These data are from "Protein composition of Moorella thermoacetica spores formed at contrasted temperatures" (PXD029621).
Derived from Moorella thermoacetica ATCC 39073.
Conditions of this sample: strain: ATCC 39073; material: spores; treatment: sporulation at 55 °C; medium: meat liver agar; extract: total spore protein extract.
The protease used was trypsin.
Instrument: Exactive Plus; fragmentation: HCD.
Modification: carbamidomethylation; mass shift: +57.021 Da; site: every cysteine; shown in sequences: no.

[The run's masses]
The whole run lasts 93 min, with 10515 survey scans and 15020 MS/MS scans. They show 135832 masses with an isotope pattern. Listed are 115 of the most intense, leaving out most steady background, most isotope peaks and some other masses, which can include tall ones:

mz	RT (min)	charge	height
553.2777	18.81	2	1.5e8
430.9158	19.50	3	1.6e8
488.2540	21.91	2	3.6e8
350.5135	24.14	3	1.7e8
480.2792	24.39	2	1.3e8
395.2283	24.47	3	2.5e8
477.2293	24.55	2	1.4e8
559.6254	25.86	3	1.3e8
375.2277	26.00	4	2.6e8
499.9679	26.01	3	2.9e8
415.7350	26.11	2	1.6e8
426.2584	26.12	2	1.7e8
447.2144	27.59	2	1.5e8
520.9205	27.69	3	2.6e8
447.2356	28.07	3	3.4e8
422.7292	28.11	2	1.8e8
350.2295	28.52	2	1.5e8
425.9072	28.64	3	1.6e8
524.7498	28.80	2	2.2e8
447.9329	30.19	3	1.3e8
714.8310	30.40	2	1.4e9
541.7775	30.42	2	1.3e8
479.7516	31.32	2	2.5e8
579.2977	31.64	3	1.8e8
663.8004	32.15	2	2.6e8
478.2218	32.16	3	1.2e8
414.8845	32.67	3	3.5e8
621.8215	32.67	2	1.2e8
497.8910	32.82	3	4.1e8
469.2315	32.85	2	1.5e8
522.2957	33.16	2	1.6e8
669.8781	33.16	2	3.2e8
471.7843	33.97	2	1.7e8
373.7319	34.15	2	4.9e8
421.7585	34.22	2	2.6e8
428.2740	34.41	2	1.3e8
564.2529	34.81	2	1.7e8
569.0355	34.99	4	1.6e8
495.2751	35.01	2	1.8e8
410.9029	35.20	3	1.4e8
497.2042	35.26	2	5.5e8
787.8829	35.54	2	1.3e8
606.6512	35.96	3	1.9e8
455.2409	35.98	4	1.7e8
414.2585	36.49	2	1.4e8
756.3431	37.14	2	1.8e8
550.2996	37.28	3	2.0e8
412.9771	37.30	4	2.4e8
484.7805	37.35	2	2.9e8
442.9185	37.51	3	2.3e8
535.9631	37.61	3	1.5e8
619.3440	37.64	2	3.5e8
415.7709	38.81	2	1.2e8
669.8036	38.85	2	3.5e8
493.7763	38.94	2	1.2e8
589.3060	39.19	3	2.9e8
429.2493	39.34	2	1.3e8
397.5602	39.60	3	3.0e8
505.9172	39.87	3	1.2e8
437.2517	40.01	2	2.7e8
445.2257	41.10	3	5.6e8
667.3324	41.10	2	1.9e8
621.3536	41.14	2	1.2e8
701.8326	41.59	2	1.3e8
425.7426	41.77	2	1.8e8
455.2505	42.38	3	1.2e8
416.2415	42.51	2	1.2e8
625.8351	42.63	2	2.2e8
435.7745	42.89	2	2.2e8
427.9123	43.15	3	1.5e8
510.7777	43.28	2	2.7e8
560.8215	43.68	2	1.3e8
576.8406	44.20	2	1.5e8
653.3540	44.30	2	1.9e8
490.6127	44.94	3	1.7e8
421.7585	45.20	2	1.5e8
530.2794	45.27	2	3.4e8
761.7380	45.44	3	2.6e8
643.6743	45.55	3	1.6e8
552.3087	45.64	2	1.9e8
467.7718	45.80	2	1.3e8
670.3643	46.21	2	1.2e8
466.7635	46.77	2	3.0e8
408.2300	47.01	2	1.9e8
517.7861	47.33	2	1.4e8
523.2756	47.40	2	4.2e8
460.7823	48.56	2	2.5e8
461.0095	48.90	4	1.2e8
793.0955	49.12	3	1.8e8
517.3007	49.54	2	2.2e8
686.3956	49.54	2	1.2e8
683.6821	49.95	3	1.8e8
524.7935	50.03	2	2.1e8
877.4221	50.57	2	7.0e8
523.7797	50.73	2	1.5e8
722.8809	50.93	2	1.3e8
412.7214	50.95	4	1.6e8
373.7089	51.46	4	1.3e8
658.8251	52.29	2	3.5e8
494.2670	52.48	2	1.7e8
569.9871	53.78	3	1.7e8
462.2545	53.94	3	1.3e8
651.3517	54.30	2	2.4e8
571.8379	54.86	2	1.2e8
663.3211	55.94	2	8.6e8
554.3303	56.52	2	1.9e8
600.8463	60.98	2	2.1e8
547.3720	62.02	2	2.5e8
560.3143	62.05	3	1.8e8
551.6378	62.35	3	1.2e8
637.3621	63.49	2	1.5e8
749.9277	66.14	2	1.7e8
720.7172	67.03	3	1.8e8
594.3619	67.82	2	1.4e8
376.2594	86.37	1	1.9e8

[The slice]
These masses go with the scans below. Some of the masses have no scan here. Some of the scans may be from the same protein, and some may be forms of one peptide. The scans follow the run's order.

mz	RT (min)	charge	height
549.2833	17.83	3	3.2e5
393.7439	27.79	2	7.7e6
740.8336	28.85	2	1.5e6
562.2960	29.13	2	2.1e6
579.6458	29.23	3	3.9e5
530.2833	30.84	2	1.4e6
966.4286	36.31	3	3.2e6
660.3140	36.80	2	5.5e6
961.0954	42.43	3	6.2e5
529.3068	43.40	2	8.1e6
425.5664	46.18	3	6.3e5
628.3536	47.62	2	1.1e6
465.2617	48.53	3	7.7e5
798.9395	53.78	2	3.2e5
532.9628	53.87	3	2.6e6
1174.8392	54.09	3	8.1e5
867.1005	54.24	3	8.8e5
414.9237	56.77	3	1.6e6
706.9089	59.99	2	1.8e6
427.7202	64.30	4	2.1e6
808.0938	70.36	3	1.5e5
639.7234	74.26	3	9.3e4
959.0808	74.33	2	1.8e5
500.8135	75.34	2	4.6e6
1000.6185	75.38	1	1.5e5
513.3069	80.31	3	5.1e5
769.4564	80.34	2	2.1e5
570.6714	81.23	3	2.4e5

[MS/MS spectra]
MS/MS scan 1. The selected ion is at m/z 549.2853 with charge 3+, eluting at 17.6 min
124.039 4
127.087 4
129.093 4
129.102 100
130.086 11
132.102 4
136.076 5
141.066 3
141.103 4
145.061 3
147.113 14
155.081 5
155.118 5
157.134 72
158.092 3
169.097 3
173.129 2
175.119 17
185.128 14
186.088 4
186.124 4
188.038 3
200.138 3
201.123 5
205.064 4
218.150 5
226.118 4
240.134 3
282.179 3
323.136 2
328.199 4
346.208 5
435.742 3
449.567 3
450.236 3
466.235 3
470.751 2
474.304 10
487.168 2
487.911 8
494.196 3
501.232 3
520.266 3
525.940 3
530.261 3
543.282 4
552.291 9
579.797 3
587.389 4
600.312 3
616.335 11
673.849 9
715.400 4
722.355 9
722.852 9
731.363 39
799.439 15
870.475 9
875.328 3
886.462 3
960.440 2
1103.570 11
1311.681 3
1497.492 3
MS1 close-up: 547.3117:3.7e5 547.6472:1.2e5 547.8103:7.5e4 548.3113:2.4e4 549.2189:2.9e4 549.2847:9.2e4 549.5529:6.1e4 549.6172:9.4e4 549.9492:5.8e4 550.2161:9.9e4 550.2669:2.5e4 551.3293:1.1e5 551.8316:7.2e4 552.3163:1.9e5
Peak annotations: nothing assigned
Candidate sequences: unassigned

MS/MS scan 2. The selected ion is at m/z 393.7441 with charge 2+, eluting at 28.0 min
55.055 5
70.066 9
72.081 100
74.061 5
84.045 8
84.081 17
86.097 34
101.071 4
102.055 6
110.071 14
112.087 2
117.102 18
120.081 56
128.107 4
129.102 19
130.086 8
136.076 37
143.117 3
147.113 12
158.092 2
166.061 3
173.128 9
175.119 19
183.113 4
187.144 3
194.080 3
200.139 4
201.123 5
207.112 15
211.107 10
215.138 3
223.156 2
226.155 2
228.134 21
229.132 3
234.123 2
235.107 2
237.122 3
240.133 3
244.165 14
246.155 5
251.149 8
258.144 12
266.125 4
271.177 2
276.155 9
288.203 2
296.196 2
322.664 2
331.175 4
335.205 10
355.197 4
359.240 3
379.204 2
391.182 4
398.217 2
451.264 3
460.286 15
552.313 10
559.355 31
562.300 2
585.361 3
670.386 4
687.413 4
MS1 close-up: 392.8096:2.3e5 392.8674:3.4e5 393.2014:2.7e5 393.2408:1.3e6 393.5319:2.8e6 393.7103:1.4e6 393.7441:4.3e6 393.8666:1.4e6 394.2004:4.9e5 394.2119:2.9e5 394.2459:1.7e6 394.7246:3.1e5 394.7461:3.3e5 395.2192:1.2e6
Peak annotations:
  72.08 imm(V)
  74.06 imm(T)
  84.05 imm(Q-NH3)
  86.10 imm(L/I)
  101.07 imm(Q)
  112.09 imm(R-NH3)
  158.09 y1-NH3
  173.13 internal VT-CO
  175.12 y1
  183.11 internal VT-H2O
  187.14 internal TL-CO
  200.14 a2
  201.12 internal VT
  211.11 b2-NH3
  215.14 internal TL
  228.13 b2
  229.13 y2-NH3
  246.16 y2
  271.18 y5-H2O++
  335.21 y6-H2O++
  359.24 y3
  460.29 y4
  559.36 y5
  670.39 y6-NH3
  687.41 y6
Candidate sequences:
#1 VQVTLAR	99%
Protein: Uroporphyrinogen-III decarboxylase-like protein (Moth_2111, Q2RGN6)

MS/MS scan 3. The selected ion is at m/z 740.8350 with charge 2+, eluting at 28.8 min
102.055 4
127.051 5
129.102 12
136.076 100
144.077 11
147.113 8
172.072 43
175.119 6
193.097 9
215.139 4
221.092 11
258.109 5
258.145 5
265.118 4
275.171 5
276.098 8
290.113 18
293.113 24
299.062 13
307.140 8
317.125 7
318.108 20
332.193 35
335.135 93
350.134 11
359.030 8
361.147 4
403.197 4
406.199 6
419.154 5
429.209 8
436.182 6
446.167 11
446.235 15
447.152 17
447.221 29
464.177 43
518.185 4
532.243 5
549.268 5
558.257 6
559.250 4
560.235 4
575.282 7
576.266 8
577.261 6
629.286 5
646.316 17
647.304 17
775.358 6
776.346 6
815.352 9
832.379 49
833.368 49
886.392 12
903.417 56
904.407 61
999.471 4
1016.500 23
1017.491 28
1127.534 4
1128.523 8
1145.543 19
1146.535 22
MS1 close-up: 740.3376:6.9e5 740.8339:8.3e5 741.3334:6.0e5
Peak annotations: nothing assigned
Candidate sequences: no reliable match

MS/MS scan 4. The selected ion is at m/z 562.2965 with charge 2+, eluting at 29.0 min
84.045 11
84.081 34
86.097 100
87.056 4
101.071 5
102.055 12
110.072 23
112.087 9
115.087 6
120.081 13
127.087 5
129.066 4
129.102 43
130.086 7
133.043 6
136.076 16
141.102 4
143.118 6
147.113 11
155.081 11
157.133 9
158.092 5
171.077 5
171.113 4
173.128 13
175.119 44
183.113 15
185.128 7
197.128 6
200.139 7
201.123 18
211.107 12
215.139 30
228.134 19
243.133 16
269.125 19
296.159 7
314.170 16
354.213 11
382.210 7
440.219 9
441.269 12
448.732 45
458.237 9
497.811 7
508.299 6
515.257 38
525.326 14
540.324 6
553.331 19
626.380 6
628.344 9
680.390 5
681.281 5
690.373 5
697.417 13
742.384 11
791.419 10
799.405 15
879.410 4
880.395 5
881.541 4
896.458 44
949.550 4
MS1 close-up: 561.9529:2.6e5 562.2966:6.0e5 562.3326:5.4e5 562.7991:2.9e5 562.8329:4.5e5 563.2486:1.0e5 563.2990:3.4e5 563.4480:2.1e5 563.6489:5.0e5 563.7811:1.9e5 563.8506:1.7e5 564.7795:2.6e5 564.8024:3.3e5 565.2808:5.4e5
Peak annotations:
  84.05 imm(E-H2O)
  86.10 imm(L/I)
  87.06 imm(N)
  102.06 imm(E)
  112.09 imm(R-NH3)
  127.09 internal PG-CO
  143.12 internal IG-CO
  155.08 internal PG
  158.09 y1-NH3
  171.11 internal IG
  175.12 y1
  200.14 a2
  211.11 b2-NH3
  228.13 b2
  269.13 internal NPG
  354.21 a4
  382.21 b4
  448.73 y9++
  458.24 y4
  515.26 y5
  628.34 y6
  742.38 y7
  799.41 y8
  896.46 y9
Candidate sequences:
#1 LNPGNIGGPER	99%
Protein: 4-hydroxy-3-methylbut-2-en-1-yl diphosphate synthase (flavodoxin) (ispG, Q2RJN2)

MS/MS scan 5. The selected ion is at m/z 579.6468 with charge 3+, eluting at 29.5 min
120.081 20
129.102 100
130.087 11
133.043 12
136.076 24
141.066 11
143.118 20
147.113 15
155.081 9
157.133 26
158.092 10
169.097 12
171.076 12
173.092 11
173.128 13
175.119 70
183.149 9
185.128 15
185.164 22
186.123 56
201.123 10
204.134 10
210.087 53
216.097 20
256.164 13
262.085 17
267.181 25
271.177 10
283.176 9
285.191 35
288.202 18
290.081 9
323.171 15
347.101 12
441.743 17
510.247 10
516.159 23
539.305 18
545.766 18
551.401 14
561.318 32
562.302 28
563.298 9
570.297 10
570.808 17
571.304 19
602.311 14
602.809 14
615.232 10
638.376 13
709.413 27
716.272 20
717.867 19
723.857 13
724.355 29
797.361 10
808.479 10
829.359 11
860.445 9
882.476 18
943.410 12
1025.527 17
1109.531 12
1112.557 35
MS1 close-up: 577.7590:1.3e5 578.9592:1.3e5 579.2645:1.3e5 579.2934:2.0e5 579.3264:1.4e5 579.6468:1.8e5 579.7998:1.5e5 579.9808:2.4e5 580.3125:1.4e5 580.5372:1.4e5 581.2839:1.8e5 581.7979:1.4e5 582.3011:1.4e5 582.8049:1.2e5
Peak annotations: nothing assigned
Candidate sequences: no reliable match

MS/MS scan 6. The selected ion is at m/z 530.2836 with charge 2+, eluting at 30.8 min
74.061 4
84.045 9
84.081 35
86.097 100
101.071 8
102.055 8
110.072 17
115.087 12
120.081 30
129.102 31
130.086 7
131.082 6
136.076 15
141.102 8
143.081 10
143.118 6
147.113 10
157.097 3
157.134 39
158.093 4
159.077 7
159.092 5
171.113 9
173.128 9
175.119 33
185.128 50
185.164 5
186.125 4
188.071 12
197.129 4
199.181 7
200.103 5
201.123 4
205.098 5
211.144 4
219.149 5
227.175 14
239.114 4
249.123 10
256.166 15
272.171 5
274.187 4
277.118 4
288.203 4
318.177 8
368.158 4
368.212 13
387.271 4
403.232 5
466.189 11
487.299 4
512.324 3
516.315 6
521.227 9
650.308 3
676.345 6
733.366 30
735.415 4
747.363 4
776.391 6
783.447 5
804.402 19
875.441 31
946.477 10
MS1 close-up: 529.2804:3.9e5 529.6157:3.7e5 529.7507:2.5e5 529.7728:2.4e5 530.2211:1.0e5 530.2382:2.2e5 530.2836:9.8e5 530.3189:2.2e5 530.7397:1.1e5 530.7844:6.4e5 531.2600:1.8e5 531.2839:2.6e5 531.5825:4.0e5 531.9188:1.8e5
Peak annotations:
  84.05 imm(E-H2O)
  86.10 imm(L/I)
  102.06 imm(E)
  115.09 internal AA-CO
  143.08 internal AA
  157.13 a2
  158.09 y1-NH3
  175.12 y1
  185.13 b2
  200.10 internal AAG
  256.17 b3
  274.19 y2
  387.27 y3
  516.32 y4
  676.35 y5
  733.37 y6
  804.40 y7
  875.44 y8
  946.48 y9
Candidate sequences:
#1 LAAAGCEIVR	99%
Protein: 4-hydroxy-3-methylbut-2-en-1-yl diphosphate synthase (flavodoxin) (ispG, Q2RJN2)

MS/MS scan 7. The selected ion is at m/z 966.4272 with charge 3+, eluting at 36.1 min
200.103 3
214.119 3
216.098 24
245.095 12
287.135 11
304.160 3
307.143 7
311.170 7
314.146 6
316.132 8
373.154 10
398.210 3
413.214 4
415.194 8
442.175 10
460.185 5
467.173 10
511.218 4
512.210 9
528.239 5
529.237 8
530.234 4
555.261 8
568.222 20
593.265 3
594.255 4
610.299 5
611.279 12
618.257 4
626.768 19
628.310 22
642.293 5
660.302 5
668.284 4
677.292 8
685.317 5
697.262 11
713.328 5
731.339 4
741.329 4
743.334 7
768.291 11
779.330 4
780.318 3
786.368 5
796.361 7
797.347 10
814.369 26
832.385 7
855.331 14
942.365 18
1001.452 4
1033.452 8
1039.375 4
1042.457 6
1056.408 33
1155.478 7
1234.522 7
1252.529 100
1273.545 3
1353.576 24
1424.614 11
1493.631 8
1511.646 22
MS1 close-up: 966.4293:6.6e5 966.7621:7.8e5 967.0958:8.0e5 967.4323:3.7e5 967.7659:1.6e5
Peak annotations:
  200.10 internal QA
  214.12 internal NV
  216.10 b2
  245.10 internal PM[+15.9949]
  287.14 b3
  307.14 y2
  311.17 internal PVN
  314.15 internal AQN
  316.13 internal APM[+15.9949]
  373.15 internal PM[+15.9949]AG
  413.21 internal AQNV
  415.19 b4
  460.19 internal PM[+15.9949]AGS
  467.17 y3
  512.21 b5-NH3
  529.24 b5
  568.22 y4
  610.30 b6-H2O
  611.28 b6-NH3
  618.26 y11-NH3++
  626.77 y11++
  628.31 b6
  668.28 y12-H2O++
  677.29 y12++
  697.26 y5
  743.33 b7
  786.37 a8
  796.36 b8-H2O
  797.35 b8-NH3
  814.37 b8
  855.33 y7
  942.37 y8
  1033.45 y20-H2O++
  1039.38 y9-NH3
  1042.46 y20++
  1056.41 y9
  1155.48 y10
  1234.52 y11-H2O
  1252.53 y11
  1273.55 b13
  1353.58 y12
  1424.61 y13
  1493.63 y14-H2O
  1511.65 y14
Candidate sequences:
#1 SQAQNVDAPM[+15.9949]AGSISATPVNSSAETCCK	99%
Protein: DUF1540 domain-containing protein (Moth_0712, Q2RKK9)

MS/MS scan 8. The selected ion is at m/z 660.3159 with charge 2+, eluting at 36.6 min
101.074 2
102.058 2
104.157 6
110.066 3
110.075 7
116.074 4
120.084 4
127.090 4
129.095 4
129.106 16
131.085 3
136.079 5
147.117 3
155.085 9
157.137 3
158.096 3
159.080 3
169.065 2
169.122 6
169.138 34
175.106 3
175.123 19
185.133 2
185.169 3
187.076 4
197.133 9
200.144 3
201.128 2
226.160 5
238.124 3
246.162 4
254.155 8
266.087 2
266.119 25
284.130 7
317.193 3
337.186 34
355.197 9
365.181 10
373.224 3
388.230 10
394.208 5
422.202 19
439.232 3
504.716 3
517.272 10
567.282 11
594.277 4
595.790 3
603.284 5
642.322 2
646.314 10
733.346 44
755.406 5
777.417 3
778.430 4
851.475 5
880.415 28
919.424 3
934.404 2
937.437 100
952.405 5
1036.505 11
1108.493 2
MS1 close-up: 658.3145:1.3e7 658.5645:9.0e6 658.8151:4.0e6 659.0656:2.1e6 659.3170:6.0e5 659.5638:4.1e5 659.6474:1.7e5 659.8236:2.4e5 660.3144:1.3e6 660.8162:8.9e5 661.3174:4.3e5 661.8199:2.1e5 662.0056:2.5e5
Peak annotations:
  317.19 y3
  365.18 b4-H2O
  388.23 y4
  422.20 b5-H2O
  517.27 y5
  567.28 y11++
  595.79 y12++
  646.31 y6
  733.35 y7
  880.42 y8
  919.42 y9-H2O
  937.44 y9
  1036.51 y10
Candidate sequences:
#1 EGPVGFSEEAAAR	99%
Protein: Uroporphyrinogen-III decarboxylase-like protein (Moth_2111, Q2RGN6)

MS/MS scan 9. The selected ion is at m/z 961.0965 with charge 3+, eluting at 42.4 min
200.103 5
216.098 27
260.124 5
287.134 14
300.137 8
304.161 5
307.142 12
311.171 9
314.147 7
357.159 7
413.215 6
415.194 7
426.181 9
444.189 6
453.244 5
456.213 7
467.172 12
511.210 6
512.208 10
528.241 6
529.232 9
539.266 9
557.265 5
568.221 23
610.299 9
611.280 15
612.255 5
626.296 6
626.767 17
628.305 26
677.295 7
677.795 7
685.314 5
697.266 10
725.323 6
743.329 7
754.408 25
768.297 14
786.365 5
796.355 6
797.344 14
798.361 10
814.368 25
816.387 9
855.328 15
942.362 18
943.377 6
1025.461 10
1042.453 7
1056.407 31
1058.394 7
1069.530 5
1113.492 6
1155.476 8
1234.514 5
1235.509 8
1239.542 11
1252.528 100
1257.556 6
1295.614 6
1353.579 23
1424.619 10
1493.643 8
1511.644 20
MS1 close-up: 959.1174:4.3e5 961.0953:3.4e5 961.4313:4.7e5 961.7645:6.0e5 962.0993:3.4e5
Compared with scan 7, this peptide measures about 15.99 Da lighter. Shared peaks include scan 7's y9, y10, y11, y11++, y12, y12++, y13 and y14. Shifted by that mass: that scan's b13 to 1257.56.
Peak annotations:
  200.10 internal QA
  216.10 b2
  260.12 internal SAT
  287.13 b3
  300.14 internal APM
  307.14 y2
  311.17 internal PVN
  314.15 internal AQN
  357.16 internal PMAG
  413.22 internal AQNV
  415.19 b4
  444.19 internal PMAGS
  467.17 y3
  512.21 b5-NH3
  529.23 b5
  568.22 y4
  610.30 b6-H2O
  611.28 b6-NH3
  626.77 y11++
  628.31 b6
  677.30 y12++
  677.80 y12++ iso1
  697.27 y5
  725.32 b7-H2O
  743.33 b7
  768.30 y6
  796.36 b8-H2O
  797.34 b8-NH3
  814.37 b8
  855.33 y7
  942.36 y8
  1025.46 y20-H2O++
  1042.45 b10
  1056.41 y9
  1113.49 b11
  1155.48 y10
  1234.51 y11-H2O
  1235.51 y11-NH3
  1239.54 b13-H2O
  1252.53 y11
  1257.56 b13
  1353.58 y12
  1424.62 y13
  1493.64 y14-H2O
  1511.64 y14
Candidate sequences:
#1 SQAQNVDAPMAGSISATPVNSSAETCCK	99%
Protein: DUF1540 domain-containing protein (Moth_0712, Q2RKK9)

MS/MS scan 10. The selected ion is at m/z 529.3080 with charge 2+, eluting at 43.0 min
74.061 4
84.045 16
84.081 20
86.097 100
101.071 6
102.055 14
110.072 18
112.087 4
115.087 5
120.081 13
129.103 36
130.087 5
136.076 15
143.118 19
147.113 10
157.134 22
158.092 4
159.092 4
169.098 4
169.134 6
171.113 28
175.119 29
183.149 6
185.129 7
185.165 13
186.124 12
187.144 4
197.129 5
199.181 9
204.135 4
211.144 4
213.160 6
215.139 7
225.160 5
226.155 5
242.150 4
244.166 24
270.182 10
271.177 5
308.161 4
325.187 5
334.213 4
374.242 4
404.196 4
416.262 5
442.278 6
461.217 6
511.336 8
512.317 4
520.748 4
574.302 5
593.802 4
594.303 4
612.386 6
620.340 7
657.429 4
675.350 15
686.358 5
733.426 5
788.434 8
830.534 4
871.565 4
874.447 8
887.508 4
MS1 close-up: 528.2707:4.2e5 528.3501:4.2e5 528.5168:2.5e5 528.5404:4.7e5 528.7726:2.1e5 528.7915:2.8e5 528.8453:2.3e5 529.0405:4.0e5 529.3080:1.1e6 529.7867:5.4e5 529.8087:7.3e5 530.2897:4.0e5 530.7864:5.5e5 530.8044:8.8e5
Peak annotations:
  74.06 imm(T)
  84.08 imm(K-NH3)
  86.10 imm(L/I)
  129.10 y1-H2O
  130.09 y1-NH3
  143.12 a2
  147.11 y1
  171.11 b2
  226.16 y2-H2O
  244.17 y2
  270.18 b3
  404.20 y3
  461.22 y4
  574.30 y5
  675.35 y6
  788.43 y7
  887.51 y8
Candidate sequences:
#1 VAVITLGCPK	99%
Protein: Ribosomal protein uS12 methylthiotransferase RimO (rimO, Q2RJK1)

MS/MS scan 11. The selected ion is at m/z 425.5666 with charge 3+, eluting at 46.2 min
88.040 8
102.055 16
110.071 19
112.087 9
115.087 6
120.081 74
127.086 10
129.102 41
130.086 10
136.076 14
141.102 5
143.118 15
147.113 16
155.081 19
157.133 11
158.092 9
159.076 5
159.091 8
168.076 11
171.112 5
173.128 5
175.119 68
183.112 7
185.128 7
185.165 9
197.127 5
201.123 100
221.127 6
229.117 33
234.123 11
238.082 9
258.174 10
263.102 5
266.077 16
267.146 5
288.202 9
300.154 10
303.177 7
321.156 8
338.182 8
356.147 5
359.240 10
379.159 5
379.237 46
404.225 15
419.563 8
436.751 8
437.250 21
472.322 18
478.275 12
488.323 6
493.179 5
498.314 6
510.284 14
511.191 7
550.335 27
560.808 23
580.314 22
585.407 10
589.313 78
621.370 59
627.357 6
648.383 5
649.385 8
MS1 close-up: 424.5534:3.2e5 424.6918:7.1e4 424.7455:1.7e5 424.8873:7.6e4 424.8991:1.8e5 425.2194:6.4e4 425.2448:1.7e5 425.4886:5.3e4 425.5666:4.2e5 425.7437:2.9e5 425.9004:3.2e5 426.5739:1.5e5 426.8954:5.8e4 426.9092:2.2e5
Peak annotations:
  88.04 imm(D)
  102.06 imm(E)
  112.09 imm(R-NH3)
  120.08 imm(F)
  127.09 a2
  155.08 b2
  158.09 y1-NH3
  175.12 y1
  258.17 y4++
  379.24 y6++
  419.56 p-H2O+++
  436.75 y7++
  498.31 y4-NH3
  510.28 y8++
  560.81 y9++
  580.31 y10-H2O++
  589.31 y10++
  627.36 y5-NH3
Candidate sequences:
#1 PGTFDLEAIRR	99%
Protein: Uroporphyrinogen-III decarboxylase-like protein (Moth_2111, Q2RGN6)

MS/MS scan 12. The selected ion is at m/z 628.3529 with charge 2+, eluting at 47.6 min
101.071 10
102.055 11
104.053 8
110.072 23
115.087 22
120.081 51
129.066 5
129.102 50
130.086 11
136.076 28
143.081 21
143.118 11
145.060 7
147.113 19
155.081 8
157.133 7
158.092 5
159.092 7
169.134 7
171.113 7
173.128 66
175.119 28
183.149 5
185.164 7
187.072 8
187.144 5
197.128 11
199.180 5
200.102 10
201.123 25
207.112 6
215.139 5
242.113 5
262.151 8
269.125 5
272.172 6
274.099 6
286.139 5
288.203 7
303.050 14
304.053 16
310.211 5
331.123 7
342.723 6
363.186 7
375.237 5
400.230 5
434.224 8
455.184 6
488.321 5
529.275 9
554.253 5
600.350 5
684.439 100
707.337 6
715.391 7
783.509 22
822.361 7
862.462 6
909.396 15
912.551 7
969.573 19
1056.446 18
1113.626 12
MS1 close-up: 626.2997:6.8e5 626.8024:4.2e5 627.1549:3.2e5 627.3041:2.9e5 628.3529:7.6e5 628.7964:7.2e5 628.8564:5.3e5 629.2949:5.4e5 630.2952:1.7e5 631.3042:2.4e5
Peak annotations:
  102.06 imm(E)
  115.09 a2
  143.08 b2
  158.09 y1-NH3
  175.12 y1
  200.10 b3
  262.15 y2
  269.13 b4-H2O
  286.14 internal GEV
  310.21 internal PVL
  331.12 internal GSGE
  342.72 y6++
  375.24 y3
  455.18 b6-H2O
  488.32 y4
  554.25 b7-H2O
  684.44 y6
  783.51 y7
  912.55 y8
  969.57 y9
  1113.63 y11
Candidate sequences:
#1 AAGSGEVPVLLSR	99%
Protein: DNA repair protein RadA (radA, Q2RFL7)
Likely co-fragmented peptide: SIFSDCLASEK, charge 2, m/z 628.80; its peaks: y1 147.11, b2 201.12, y3 363.19, y4 434.22, y6 707.34, y7 822.36, y8 909.40

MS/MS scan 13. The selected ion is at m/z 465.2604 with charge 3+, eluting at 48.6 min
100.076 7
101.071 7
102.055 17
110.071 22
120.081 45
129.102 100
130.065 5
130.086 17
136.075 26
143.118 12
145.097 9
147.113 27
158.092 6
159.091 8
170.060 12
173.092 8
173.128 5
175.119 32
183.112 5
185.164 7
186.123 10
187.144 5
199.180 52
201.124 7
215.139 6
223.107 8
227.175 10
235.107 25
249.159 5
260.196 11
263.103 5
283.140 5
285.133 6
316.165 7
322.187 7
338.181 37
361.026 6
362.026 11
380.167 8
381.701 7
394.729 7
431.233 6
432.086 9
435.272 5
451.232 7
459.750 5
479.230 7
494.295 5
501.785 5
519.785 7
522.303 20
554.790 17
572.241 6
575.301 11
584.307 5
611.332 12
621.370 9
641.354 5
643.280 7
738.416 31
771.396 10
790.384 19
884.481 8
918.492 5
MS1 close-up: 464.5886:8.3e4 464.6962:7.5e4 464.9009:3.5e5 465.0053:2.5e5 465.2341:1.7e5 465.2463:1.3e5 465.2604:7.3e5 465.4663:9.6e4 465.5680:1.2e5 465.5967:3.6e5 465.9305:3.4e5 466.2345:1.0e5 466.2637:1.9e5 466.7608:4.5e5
Peak annotations:
  102.06 imm(E)
  120.08 imm(F)
  129.10 y1-H2O
  130.09 y1-NH3
  136.08 imm(Y)
  147.11 y1
  199.18 a2
  227.18 b2
  260.20 y2
  316.17 internal PFA
  479.23 internal PFAY
  494.30 y4
  519.79 y9++
  575.30 y10-H2O++
  584.31 y10++
  738.42 y6
Candidate sequences:
#1 LIEDGKPFAYLK	99%
Protein: Ribosomal protein uS12 methylthiotransferase RimO (rimO, Q2RJK1)
Likely co-fragmented peptide: HFESAAEVSLFR, charge 3, m/z 464.90; its peaks: y1 175.12, b2 285.13, y2 322.19, y3 435.27, y4 522.30, b5 572.24, y5 621.37, b6 643.28

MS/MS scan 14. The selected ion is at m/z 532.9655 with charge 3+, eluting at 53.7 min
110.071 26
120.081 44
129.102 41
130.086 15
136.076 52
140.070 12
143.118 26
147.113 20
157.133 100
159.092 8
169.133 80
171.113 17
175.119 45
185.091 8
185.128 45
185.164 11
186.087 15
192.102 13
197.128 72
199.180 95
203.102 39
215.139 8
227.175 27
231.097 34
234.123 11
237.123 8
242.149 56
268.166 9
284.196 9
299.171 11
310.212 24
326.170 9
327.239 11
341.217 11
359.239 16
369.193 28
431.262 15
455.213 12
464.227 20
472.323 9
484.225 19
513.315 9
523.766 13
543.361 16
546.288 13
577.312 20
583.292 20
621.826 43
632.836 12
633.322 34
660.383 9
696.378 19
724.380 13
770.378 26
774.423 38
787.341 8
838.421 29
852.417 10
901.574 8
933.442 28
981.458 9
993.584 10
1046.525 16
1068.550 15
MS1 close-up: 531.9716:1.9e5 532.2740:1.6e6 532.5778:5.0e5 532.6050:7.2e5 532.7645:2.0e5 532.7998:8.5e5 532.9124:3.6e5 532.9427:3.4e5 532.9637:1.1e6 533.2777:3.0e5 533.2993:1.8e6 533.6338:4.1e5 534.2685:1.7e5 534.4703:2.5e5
Peak annotations:
  110.07 imm(H)
  129.10 y1-H2O
  130.09 y1-NH3
  136.08 imm(Y)
  147.11 y1
  157.13 a2
  185.13 b2
  242.15 b3
  268.17 internal GLP
  284.20 internal LGL
  310.21 internal LPV
  431.26 y4
  523.77 y9++
  546.29 y5
  621.83 y11++
  633.32 y6
  770.38 y7
  933.44 y8
  1046.53 y9
Candidate sequences:
#1 ALGLPVIYHSDGNLK	99%
Protein: Uroporphyrinogen-III decarboxylase-like protein (Moth_2111, Q2RGN6)

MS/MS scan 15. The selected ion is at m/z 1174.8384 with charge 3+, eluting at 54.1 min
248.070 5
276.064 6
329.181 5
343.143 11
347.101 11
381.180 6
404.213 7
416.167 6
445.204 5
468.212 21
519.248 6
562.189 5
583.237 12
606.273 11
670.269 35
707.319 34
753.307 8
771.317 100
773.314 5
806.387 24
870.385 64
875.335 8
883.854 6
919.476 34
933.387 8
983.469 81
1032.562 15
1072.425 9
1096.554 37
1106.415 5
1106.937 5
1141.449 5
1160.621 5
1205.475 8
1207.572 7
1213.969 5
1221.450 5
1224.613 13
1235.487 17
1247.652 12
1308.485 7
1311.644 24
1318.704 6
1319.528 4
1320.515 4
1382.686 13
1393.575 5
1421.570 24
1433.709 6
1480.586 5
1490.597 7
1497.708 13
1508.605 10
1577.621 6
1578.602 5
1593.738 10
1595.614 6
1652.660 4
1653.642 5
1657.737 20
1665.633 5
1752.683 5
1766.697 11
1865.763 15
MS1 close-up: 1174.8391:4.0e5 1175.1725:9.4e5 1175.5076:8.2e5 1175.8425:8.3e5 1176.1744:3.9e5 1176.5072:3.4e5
Peak annotations:
  248.07 internal SC
  276.06 internal CD
  329.18 internal SQI
  343.14 b3-H2O
  347.10 internal CDA
  381.18 y3
  404.21 y4-CH4SO
  468.21 y4
  583.24 y5
  606.27 y6-CH4SO
  670.27 y6
  707.32 y7-CH4SO
  753.31 y7-H2O
  771.32 y7
  806.39 y8-CH4SO
  870.39 y8
  875.34 b15-NH3++
  883.85 b15++
  919.48 y9-CH4SO
  933.39 b16++
  983.47 y9
  1032.56 y10-CH4SO
  1072.43 b9
  1096.55 y10
  1160.62 y11-CH4SO
  1205.48 b21-NH3++
  1213.97 b21++
  1224.61 y11
  1235.49 b10
  1247.65 y12-CH4SO
  1311.64 y12
  1382.69 y13
  1393.58 a11
  1421.57 b11
  1433.71 y14-CH4SO
  1490.60 b12-H2O
  1497.71 y14
  1508.61 b12
  1577.62 b13-H2O
  1578.60 b13-NH3
  1593.74 y15-CH4SO
  1652.66 b14
  1657.74 y15
  1766.70 b15
  1865.76 b16
Candidate sequences:
#1 ISCSVNNCHYWSSGNVCDASQILVTSDSM[+15.9949]SK	99%
Protein: DUF1540 domain-containing protein (Moth_0712, Q2RKK9)

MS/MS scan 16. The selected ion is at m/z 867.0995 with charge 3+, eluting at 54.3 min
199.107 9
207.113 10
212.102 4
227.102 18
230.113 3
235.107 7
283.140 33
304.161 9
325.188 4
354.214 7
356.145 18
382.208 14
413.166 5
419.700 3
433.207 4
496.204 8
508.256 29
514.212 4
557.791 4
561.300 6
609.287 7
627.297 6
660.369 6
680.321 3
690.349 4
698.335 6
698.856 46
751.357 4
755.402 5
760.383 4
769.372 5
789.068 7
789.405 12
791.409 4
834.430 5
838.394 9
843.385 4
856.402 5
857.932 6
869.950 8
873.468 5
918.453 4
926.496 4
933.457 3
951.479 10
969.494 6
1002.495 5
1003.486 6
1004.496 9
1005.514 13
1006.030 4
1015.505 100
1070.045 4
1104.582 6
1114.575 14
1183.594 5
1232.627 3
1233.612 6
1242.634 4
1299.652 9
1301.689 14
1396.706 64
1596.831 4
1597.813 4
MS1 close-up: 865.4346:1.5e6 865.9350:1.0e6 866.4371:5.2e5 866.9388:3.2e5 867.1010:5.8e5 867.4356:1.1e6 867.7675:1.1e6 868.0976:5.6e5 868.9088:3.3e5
Peak annotations:
  199.11 internal PE-CO
  207.11 a2
  212.10 internal AAS-H2O
  227.10 internal PE
  230.11 internal AAS
  235.11 b2
  283.14 internal PGQ
  304.16 y2
  325.19 internal QVP
  356.15 internal PEE
  382.21 internal PGQV
  413.17 internal PEEG
  433.21 y3
  508.26 y8++
  514.21 internal PEEGT
  557.79 y9++
  561.30 y4
  627.30 internal PEEGTI
  660.37 y5
  690.35 y12-NH3++
  698.86 y12++
  755.40 y13++
  789.07 y22+++
  789.41 y6
  834.43 y15++
  843.39 b8-H2O
  869.95 y16++
  918.45 y7
  926.50 y17++
  1003.49 b10
  1015.51 y8
  1070.05 y20++
  1114.58 y9
  1242.63 y10
  1299.65 y11
  1396.71 y12
  1596.83 y14
Candidate sequences:
#1 FSPEEGTIAASLPGQVPEEVKEER	99%
Protein: Ribosomal protein uS12 methylthiotransferase RimO (rimO, Q2RJK1)

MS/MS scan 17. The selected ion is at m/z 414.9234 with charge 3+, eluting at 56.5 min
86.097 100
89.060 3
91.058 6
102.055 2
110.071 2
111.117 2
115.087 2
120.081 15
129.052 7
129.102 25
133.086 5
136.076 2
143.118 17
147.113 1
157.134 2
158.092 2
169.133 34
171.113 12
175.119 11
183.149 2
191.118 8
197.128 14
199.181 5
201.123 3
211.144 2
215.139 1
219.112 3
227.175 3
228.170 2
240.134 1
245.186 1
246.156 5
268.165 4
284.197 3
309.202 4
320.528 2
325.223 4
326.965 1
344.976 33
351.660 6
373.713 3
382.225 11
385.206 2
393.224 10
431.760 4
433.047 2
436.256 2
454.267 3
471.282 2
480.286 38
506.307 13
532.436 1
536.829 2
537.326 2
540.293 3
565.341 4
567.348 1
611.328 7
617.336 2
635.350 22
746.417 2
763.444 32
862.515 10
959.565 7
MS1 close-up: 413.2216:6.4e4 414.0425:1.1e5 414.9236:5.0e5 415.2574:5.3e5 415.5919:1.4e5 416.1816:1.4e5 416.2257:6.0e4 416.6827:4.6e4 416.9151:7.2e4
Peak annotations:
  86.10 imm(L/I)
  102.06 imm(E)
  120.08 imm(F)
  143.12 a2
  158.09 y1-NH3
  169.13 internal PV-CO
  171.11 b2
  175.12 y1
  183.15 internal LP-CO
  191.12 internal FA-CO
  197.13 internal PV
  211.14 internal LP
  219.11 internal FA
  228.17 internal VK
  246.16 y2
  268.17 internal GLP
  284.20 b3
  320.53 y8+++
  325.22 internal PVK
  373.71 y6-NH3++
  382.23 y6++
  393.22 y3
  431.76 y7++
  454.27 internal PVKE
  471.28 y8-H2O++
  480.29 y8++
  506.31 y4
  536.83 y9++
  537.33 y9++ iso1
  565.34 y10++
  567.35 internal PVKEI
  617.34 y5-H2O
  635.35 y5
  746.42 y6-NH3
  763.44 y6
  862.52 y7
  959.57 y8
Candidate sequences:
#1 LGLPVKEIFAR	99%
Protein: Shikimate kinase (aroK, Q2RI74)

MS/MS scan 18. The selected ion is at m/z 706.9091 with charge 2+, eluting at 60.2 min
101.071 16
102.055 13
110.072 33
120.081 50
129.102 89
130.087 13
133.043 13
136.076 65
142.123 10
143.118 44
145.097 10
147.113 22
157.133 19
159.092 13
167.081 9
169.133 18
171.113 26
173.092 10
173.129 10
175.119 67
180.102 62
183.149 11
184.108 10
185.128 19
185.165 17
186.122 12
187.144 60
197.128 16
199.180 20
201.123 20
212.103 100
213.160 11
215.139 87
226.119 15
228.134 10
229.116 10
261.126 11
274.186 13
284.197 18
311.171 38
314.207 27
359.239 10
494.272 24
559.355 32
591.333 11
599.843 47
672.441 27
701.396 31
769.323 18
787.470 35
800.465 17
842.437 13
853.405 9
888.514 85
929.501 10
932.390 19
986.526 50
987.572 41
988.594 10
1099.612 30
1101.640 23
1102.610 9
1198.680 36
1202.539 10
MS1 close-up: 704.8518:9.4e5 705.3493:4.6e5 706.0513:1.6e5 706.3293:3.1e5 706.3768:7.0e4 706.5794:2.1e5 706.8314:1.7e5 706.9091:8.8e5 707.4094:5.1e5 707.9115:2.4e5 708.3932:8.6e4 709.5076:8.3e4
Peak annotations:
  102.06 imm(E)
  175.12 y1
  187.14 a2
  197.13 b2-H2O
  215.14 b2
  274.19 y2
  314.21 b3
  591.33 y12-NH3++
  599.84 y12++
  701.40 y7
  800.47 y8
  929.50 y9
  986.53 y10
  1099.61 y11
  1198.68 y12
Candidate sequences:
#1 TLVLGEVGLAGEVR	99%
Protein: DNA repair protein RadA (radA, Q2RFL7)
Likely co-fragmented peptide: LTPNVTDITVLAR, charge 2, m/z 706.91; its peaks: y3 359.24, y5 559.36, y6 672.44, y7 787.47, y8 888.51

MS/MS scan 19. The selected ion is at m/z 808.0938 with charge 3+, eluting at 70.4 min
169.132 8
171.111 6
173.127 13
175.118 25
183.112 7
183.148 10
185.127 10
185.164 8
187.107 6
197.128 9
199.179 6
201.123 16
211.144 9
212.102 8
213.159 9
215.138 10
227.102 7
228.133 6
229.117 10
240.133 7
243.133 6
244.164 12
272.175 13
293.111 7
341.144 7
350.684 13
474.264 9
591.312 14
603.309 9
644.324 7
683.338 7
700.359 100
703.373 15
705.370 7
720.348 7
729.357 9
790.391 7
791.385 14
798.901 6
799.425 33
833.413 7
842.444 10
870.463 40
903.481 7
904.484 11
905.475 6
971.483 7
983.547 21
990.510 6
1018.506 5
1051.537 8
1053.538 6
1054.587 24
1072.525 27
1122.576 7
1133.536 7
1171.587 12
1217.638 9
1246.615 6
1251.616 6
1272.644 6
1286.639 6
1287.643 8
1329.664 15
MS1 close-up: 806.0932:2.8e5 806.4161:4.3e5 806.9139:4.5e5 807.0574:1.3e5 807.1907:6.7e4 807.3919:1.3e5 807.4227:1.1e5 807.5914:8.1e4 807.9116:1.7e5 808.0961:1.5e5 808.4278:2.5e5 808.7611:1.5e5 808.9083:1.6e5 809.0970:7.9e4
Peak annotations:
  169.13 internal VP-CO
  171.11 internal AV
  175.12 y1
  185.13 internal AL
  197.13 internal VP
  201.12 internal EV-CO
  227.10 internal PE
  229.12 internal EV
  272.18 a2
  350.68 y6++
  474.26 y4
  603.31 y5
  683.34 y6-NH3
  700.36 y6
  720.35 b12++
  799.43 y7
  870.46 y8
  983.55 y9
  990.51 b8
  1053.54 y19-NH3++
  1054.59 y10
  1217.64 y11
Candidate sequences:
#1 WLKPFGFNNTYALAVPEEVAR	99%
Protein: Substrate-binding region of ABC-type glycine betaine transport system (Moth_1685, Q2RHV2)
Likely co-fragmented peptide: STVGTVTEIYDYLR, charge 2, m/z 808.91; its peaks: y5 729.36, y7 971.48, y8 1072.53, y9 1171.59, y10 1272.64, y11 1329.66

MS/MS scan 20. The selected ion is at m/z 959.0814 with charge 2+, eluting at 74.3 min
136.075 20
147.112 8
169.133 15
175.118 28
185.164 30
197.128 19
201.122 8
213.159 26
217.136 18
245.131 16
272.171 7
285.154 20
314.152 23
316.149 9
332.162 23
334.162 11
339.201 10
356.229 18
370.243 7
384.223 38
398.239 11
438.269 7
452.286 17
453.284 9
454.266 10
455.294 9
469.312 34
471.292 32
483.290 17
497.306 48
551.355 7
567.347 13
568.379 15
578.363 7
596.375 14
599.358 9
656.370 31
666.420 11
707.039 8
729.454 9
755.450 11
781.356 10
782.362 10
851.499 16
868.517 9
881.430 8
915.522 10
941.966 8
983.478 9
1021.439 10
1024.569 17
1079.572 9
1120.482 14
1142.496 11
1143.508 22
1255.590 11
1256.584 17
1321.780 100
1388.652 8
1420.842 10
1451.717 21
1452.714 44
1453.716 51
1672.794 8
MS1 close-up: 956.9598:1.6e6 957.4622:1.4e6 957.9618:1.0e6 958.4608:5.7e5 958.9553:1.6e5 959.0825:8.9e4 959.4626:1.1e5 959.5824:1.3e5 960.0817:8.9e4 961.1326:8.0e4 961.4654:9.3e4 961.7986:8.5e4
Peak annotations:
  147.11 y1
  185.16 a2
  213.16 b2
  285.15 internal LGGG
  339.20 internal APGI
  356.23 y4-H2O
  384.22 b5
  454.27 y5-NH3
  469.31 a6
  471.29 y5
  497.31 b6
  567.35 internal PGSLVL
  568.38 a7
  578.36 b7-H2O
  596.38 b7
  656.37 y8
  851.50 y10-NH3
  868.52 y10
  1321.78 y15
  1420.84 y16
Candidate sequences:
#1 VLGGGLVPGSLVLVGGAPGIGK	90%
Protein: DNA repair protein RadA (radA, Q2RFL7)

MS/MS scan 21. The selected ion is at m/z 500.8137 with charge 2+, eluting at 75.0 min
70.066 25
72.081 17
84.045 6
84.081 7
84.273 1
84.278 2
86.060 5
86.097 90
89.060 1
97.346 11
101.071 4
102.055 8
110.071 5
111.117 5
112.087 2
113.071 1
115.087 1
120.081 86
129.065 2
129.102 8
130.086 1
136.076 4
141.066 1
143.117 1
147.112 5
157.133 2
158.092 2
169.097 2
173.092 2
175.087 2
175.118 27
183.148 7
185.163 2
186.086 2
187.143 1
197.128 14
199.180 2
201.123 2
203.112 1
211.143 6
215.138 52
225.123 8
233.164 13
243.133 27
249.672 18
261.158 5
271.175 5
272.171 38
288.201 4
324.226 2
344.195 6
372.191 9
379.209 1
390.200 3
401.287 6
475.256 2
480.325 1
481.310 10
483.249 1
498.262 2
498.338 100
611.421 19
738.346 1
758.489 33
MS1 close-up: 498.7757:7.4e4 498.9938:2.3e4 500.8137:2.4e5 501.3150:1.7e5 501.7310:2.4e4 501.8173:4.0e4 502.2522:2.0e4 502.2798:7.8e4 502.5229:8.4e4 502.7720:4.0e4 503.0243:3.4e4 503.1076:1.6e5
Peak annotations:
  70.07 imm(P)
  84.05 imm(E-H2O)
  86.10 imm(L/I)
  102.06 a1
  112.09 imm(R-NH3)
  120.08 imm(F)
  158.09 y1-NH3
  175.12 y1
  183.15 internal LP-CO
  211.14 internal LP
  215.14 a2
  225.12 b2-H2O
  233.16 internal LF-CO
  243.13 b2
  249.67 y4++
  261.16 internal LF
  271.18 y2-NH3
  288.20 y2
  324.23 internal LPL
  372.19 b3-H2O
  390.20 b3
  401.29 y3
  480.33 y4-H2O
  481.31 y4-NH3
  498.34 y4
  611.42 y5
  758.49 y6
Candidate sequences:
#1 ELFLPLLR	99%
Protein: Uroporphyrinogen-III decarboxylase-like protein (Moth_2111, Q2RGN6)

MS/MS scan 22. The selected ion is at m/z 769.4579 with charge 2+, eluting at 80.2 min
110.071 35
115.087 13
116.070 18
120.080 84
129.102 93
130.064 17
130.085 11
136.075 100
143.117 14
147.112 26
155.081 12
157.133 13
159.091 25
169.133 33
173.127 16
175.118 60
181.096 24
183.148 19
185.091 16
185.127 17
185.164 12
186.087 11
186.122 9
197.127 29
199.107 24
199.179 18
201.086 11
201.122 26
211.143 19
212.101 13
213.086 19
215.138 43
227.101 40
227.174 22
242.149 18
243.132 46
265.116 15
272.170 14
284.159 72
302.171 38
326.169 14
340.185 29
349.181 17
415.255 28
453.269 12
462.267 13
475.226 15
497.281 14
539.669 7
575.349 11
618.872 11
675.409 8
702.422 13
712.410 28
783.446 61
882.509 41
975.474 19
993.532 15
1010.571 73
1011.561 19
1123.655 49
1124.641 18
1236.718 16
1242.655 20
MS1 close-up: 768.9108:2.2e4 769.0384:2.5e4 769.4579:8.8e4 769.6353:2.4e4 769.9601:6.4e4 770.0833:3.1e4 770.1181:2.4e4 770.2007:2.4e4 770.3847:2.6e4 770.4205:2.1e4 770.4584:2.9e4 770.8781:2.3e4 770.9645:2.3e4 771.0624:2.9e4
Peak annotations:
  110.07 imm(H)
  175.12 y1
  284.16 b3-H2O
  302.17 b3
  349.18 y3
  415.26 b4
  462.27 y4
  497.28 y9-NH3++
  575.35 y5
  618.87 y11++
  675.41 y12++
  712.41 y6
  783.45 y7
  882.51 y8
  993.53 y9-NH3
  1010.57 y9
  1123.66 y10
Candidate sequences:
#1 STLLLQVAHLLSSR	99%
Protein: DNA repair protein RadA (radA, Q2RFL7)

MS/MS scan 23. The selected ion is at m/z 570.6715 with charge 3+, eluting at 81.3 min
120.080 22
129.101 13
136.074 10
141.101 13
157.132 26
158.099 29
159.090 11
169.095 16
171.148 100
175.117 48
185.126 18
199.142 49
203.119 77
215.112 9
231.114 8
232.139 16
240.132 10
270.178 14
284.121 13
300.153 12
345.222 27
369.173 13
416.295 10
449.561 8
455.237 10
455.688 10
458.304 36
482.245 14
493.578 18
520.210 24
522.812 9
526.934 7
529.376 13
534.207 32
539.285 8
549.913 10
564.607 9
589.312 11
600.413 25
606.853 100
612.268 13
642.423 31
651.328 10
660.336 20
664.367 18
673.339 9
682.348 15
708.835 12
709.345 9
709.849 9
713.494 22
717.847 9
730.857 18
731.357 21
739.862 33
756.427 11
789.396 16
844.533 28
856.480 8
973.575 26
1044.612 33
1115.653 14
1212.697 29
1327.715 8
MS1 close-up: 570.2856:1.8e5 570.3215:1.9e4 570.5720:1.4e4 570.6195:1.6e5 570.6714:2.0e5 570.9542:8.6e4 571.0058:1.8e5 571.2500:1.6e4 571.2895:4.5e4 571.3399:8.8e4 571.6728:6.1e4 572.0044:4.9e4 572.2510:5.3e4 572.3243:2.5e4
Peak annotations: nothing assigned
Candidate sequences: no peptide assigned

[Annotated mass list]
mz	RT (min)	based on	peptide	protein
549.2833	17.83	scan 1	not assigned	-
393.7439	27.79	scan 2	VQVTLAR	Uroporphyrinogen-III decarboxylase-like protein (Q2RGN6)
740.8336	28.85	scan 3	not assigned	-
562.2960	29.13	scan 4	LNPGNIGGPER	ispG
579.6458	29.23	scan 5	not assigned	-
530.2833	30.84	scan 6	LAAAGCEIVR	ispG
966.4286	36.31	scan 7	SQAQNVDAPM[+15.9949]AGSISATPVNSSAETCCK	DUF1540 domain-containing protein (Q2RKK9)
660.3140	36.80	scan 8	EGPVGFSEEAAAR	Uroporphyrinogen-III decarboxylase-like protein (Q2RGN6)
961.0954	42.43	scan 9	SQAQNVDAPMAGSISATPVNSSAETCCK	DUF1540 domain-containing protein (Q2RKK9)
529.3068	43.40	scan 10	VAVITLGCPK	rimO
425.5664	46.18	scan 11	PGTFDLEAIRR	Uroporphyrinogen-III decarboxylase-like protein (Q2RGN6)
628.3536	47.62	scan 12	AAGSGEVPVLLSR	radA
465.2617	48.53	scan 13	LIEDGKPFAYLK	rimO
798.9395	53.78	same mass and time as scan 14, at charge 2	ALGLPVIYHSDGNLK	Uroporphyrinogen-III decarboxylase-like protein (Q2RGN6)
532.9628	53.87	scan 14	ALGLPVIYHSDGNLK	Uroporphyrinogen-III decarboxylase-like protein (Q2RGN6)
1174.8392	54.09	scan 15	ISCSVNNCHYWSSGNVCDASQILVTSDSM[+15.9949]SK	DUF1540 domain-containing protein (Q2RKK9)
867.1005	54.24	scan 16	FSPEEGTIAASLPGQVPEEVKEER	rimO
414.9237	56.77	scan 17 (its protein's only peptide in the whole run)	LGLPVKEIFAR	aroK (rests on one peptide)
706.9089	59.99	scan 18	TLVLGEVGLAGEVR	radA
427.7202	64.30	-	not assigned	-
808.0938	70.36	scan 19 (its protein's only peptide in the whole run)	WLKPFGFNNTYALAVPEEVAR	Substrate-binding region of ABC-type glycine betaine transport system (Q2RHV2) (rests on one peptide)
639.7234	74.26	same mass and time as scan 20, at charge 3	VLGGGLVPGSLVLVGGAPGIGK	radA
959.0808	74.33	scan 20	VLGGGLVPGSLVLVGGAPGIGK	radA
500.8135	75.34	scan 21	ELFLPLLR	Uroporphyrinogen-III decarboxylase-like protein (Q2RGN6)
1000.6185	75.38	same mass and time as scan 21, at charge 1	ELFLPLLR	Uroporphyrinogen-III decarboxylase-like protein (Q2RGN6)
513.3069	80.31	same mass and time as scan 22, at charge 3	STLLLQVAHLLSSR	radA
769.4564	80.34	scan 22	STLLLQVAHLLSSR	radA
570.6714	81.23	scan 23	not assigned	-

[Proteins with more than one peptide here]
- Scans 2, 8, 11, 14 and 21: 5 peptides of Uroporphyrinogen-III decarboxylase-like protein (Moth_2111, Q2RGN6). These scans cover residues 7-13, 38-50, 110-120, 207-214 and 222-236 of its 339 residues.
- Scans 4 and 6: 2 peptides of 4-hydroxy-3-methylbut-2-en-1-yl diphosphate synthase (flavodoxin) (ispG, Q2RJN2). These scans cover residues 47-56 and 103-113 of its 359 residues.
- Scans 7, 9 and 15: 2 peptides of DUF1540 domain-containing protein (Moth_0712, Q2RKK9). These scans cover residues 31-89 of its 107 residues.
- Scans 10, 13 and 16: 3 peptides of Ribosomal protein uS12 methylthiotransferase RimO (rimO, Q2RJK1). These scans cover residues 4-13, 135-146 and 330-353 of its 432 residues.
- Scans 12, 18, 20 and 22: 4 peptides of DNA repair protein RadA (radA, Q2RFL7). These scans cover residues 65-77, 96-131 and 404-417 of its 489 residues.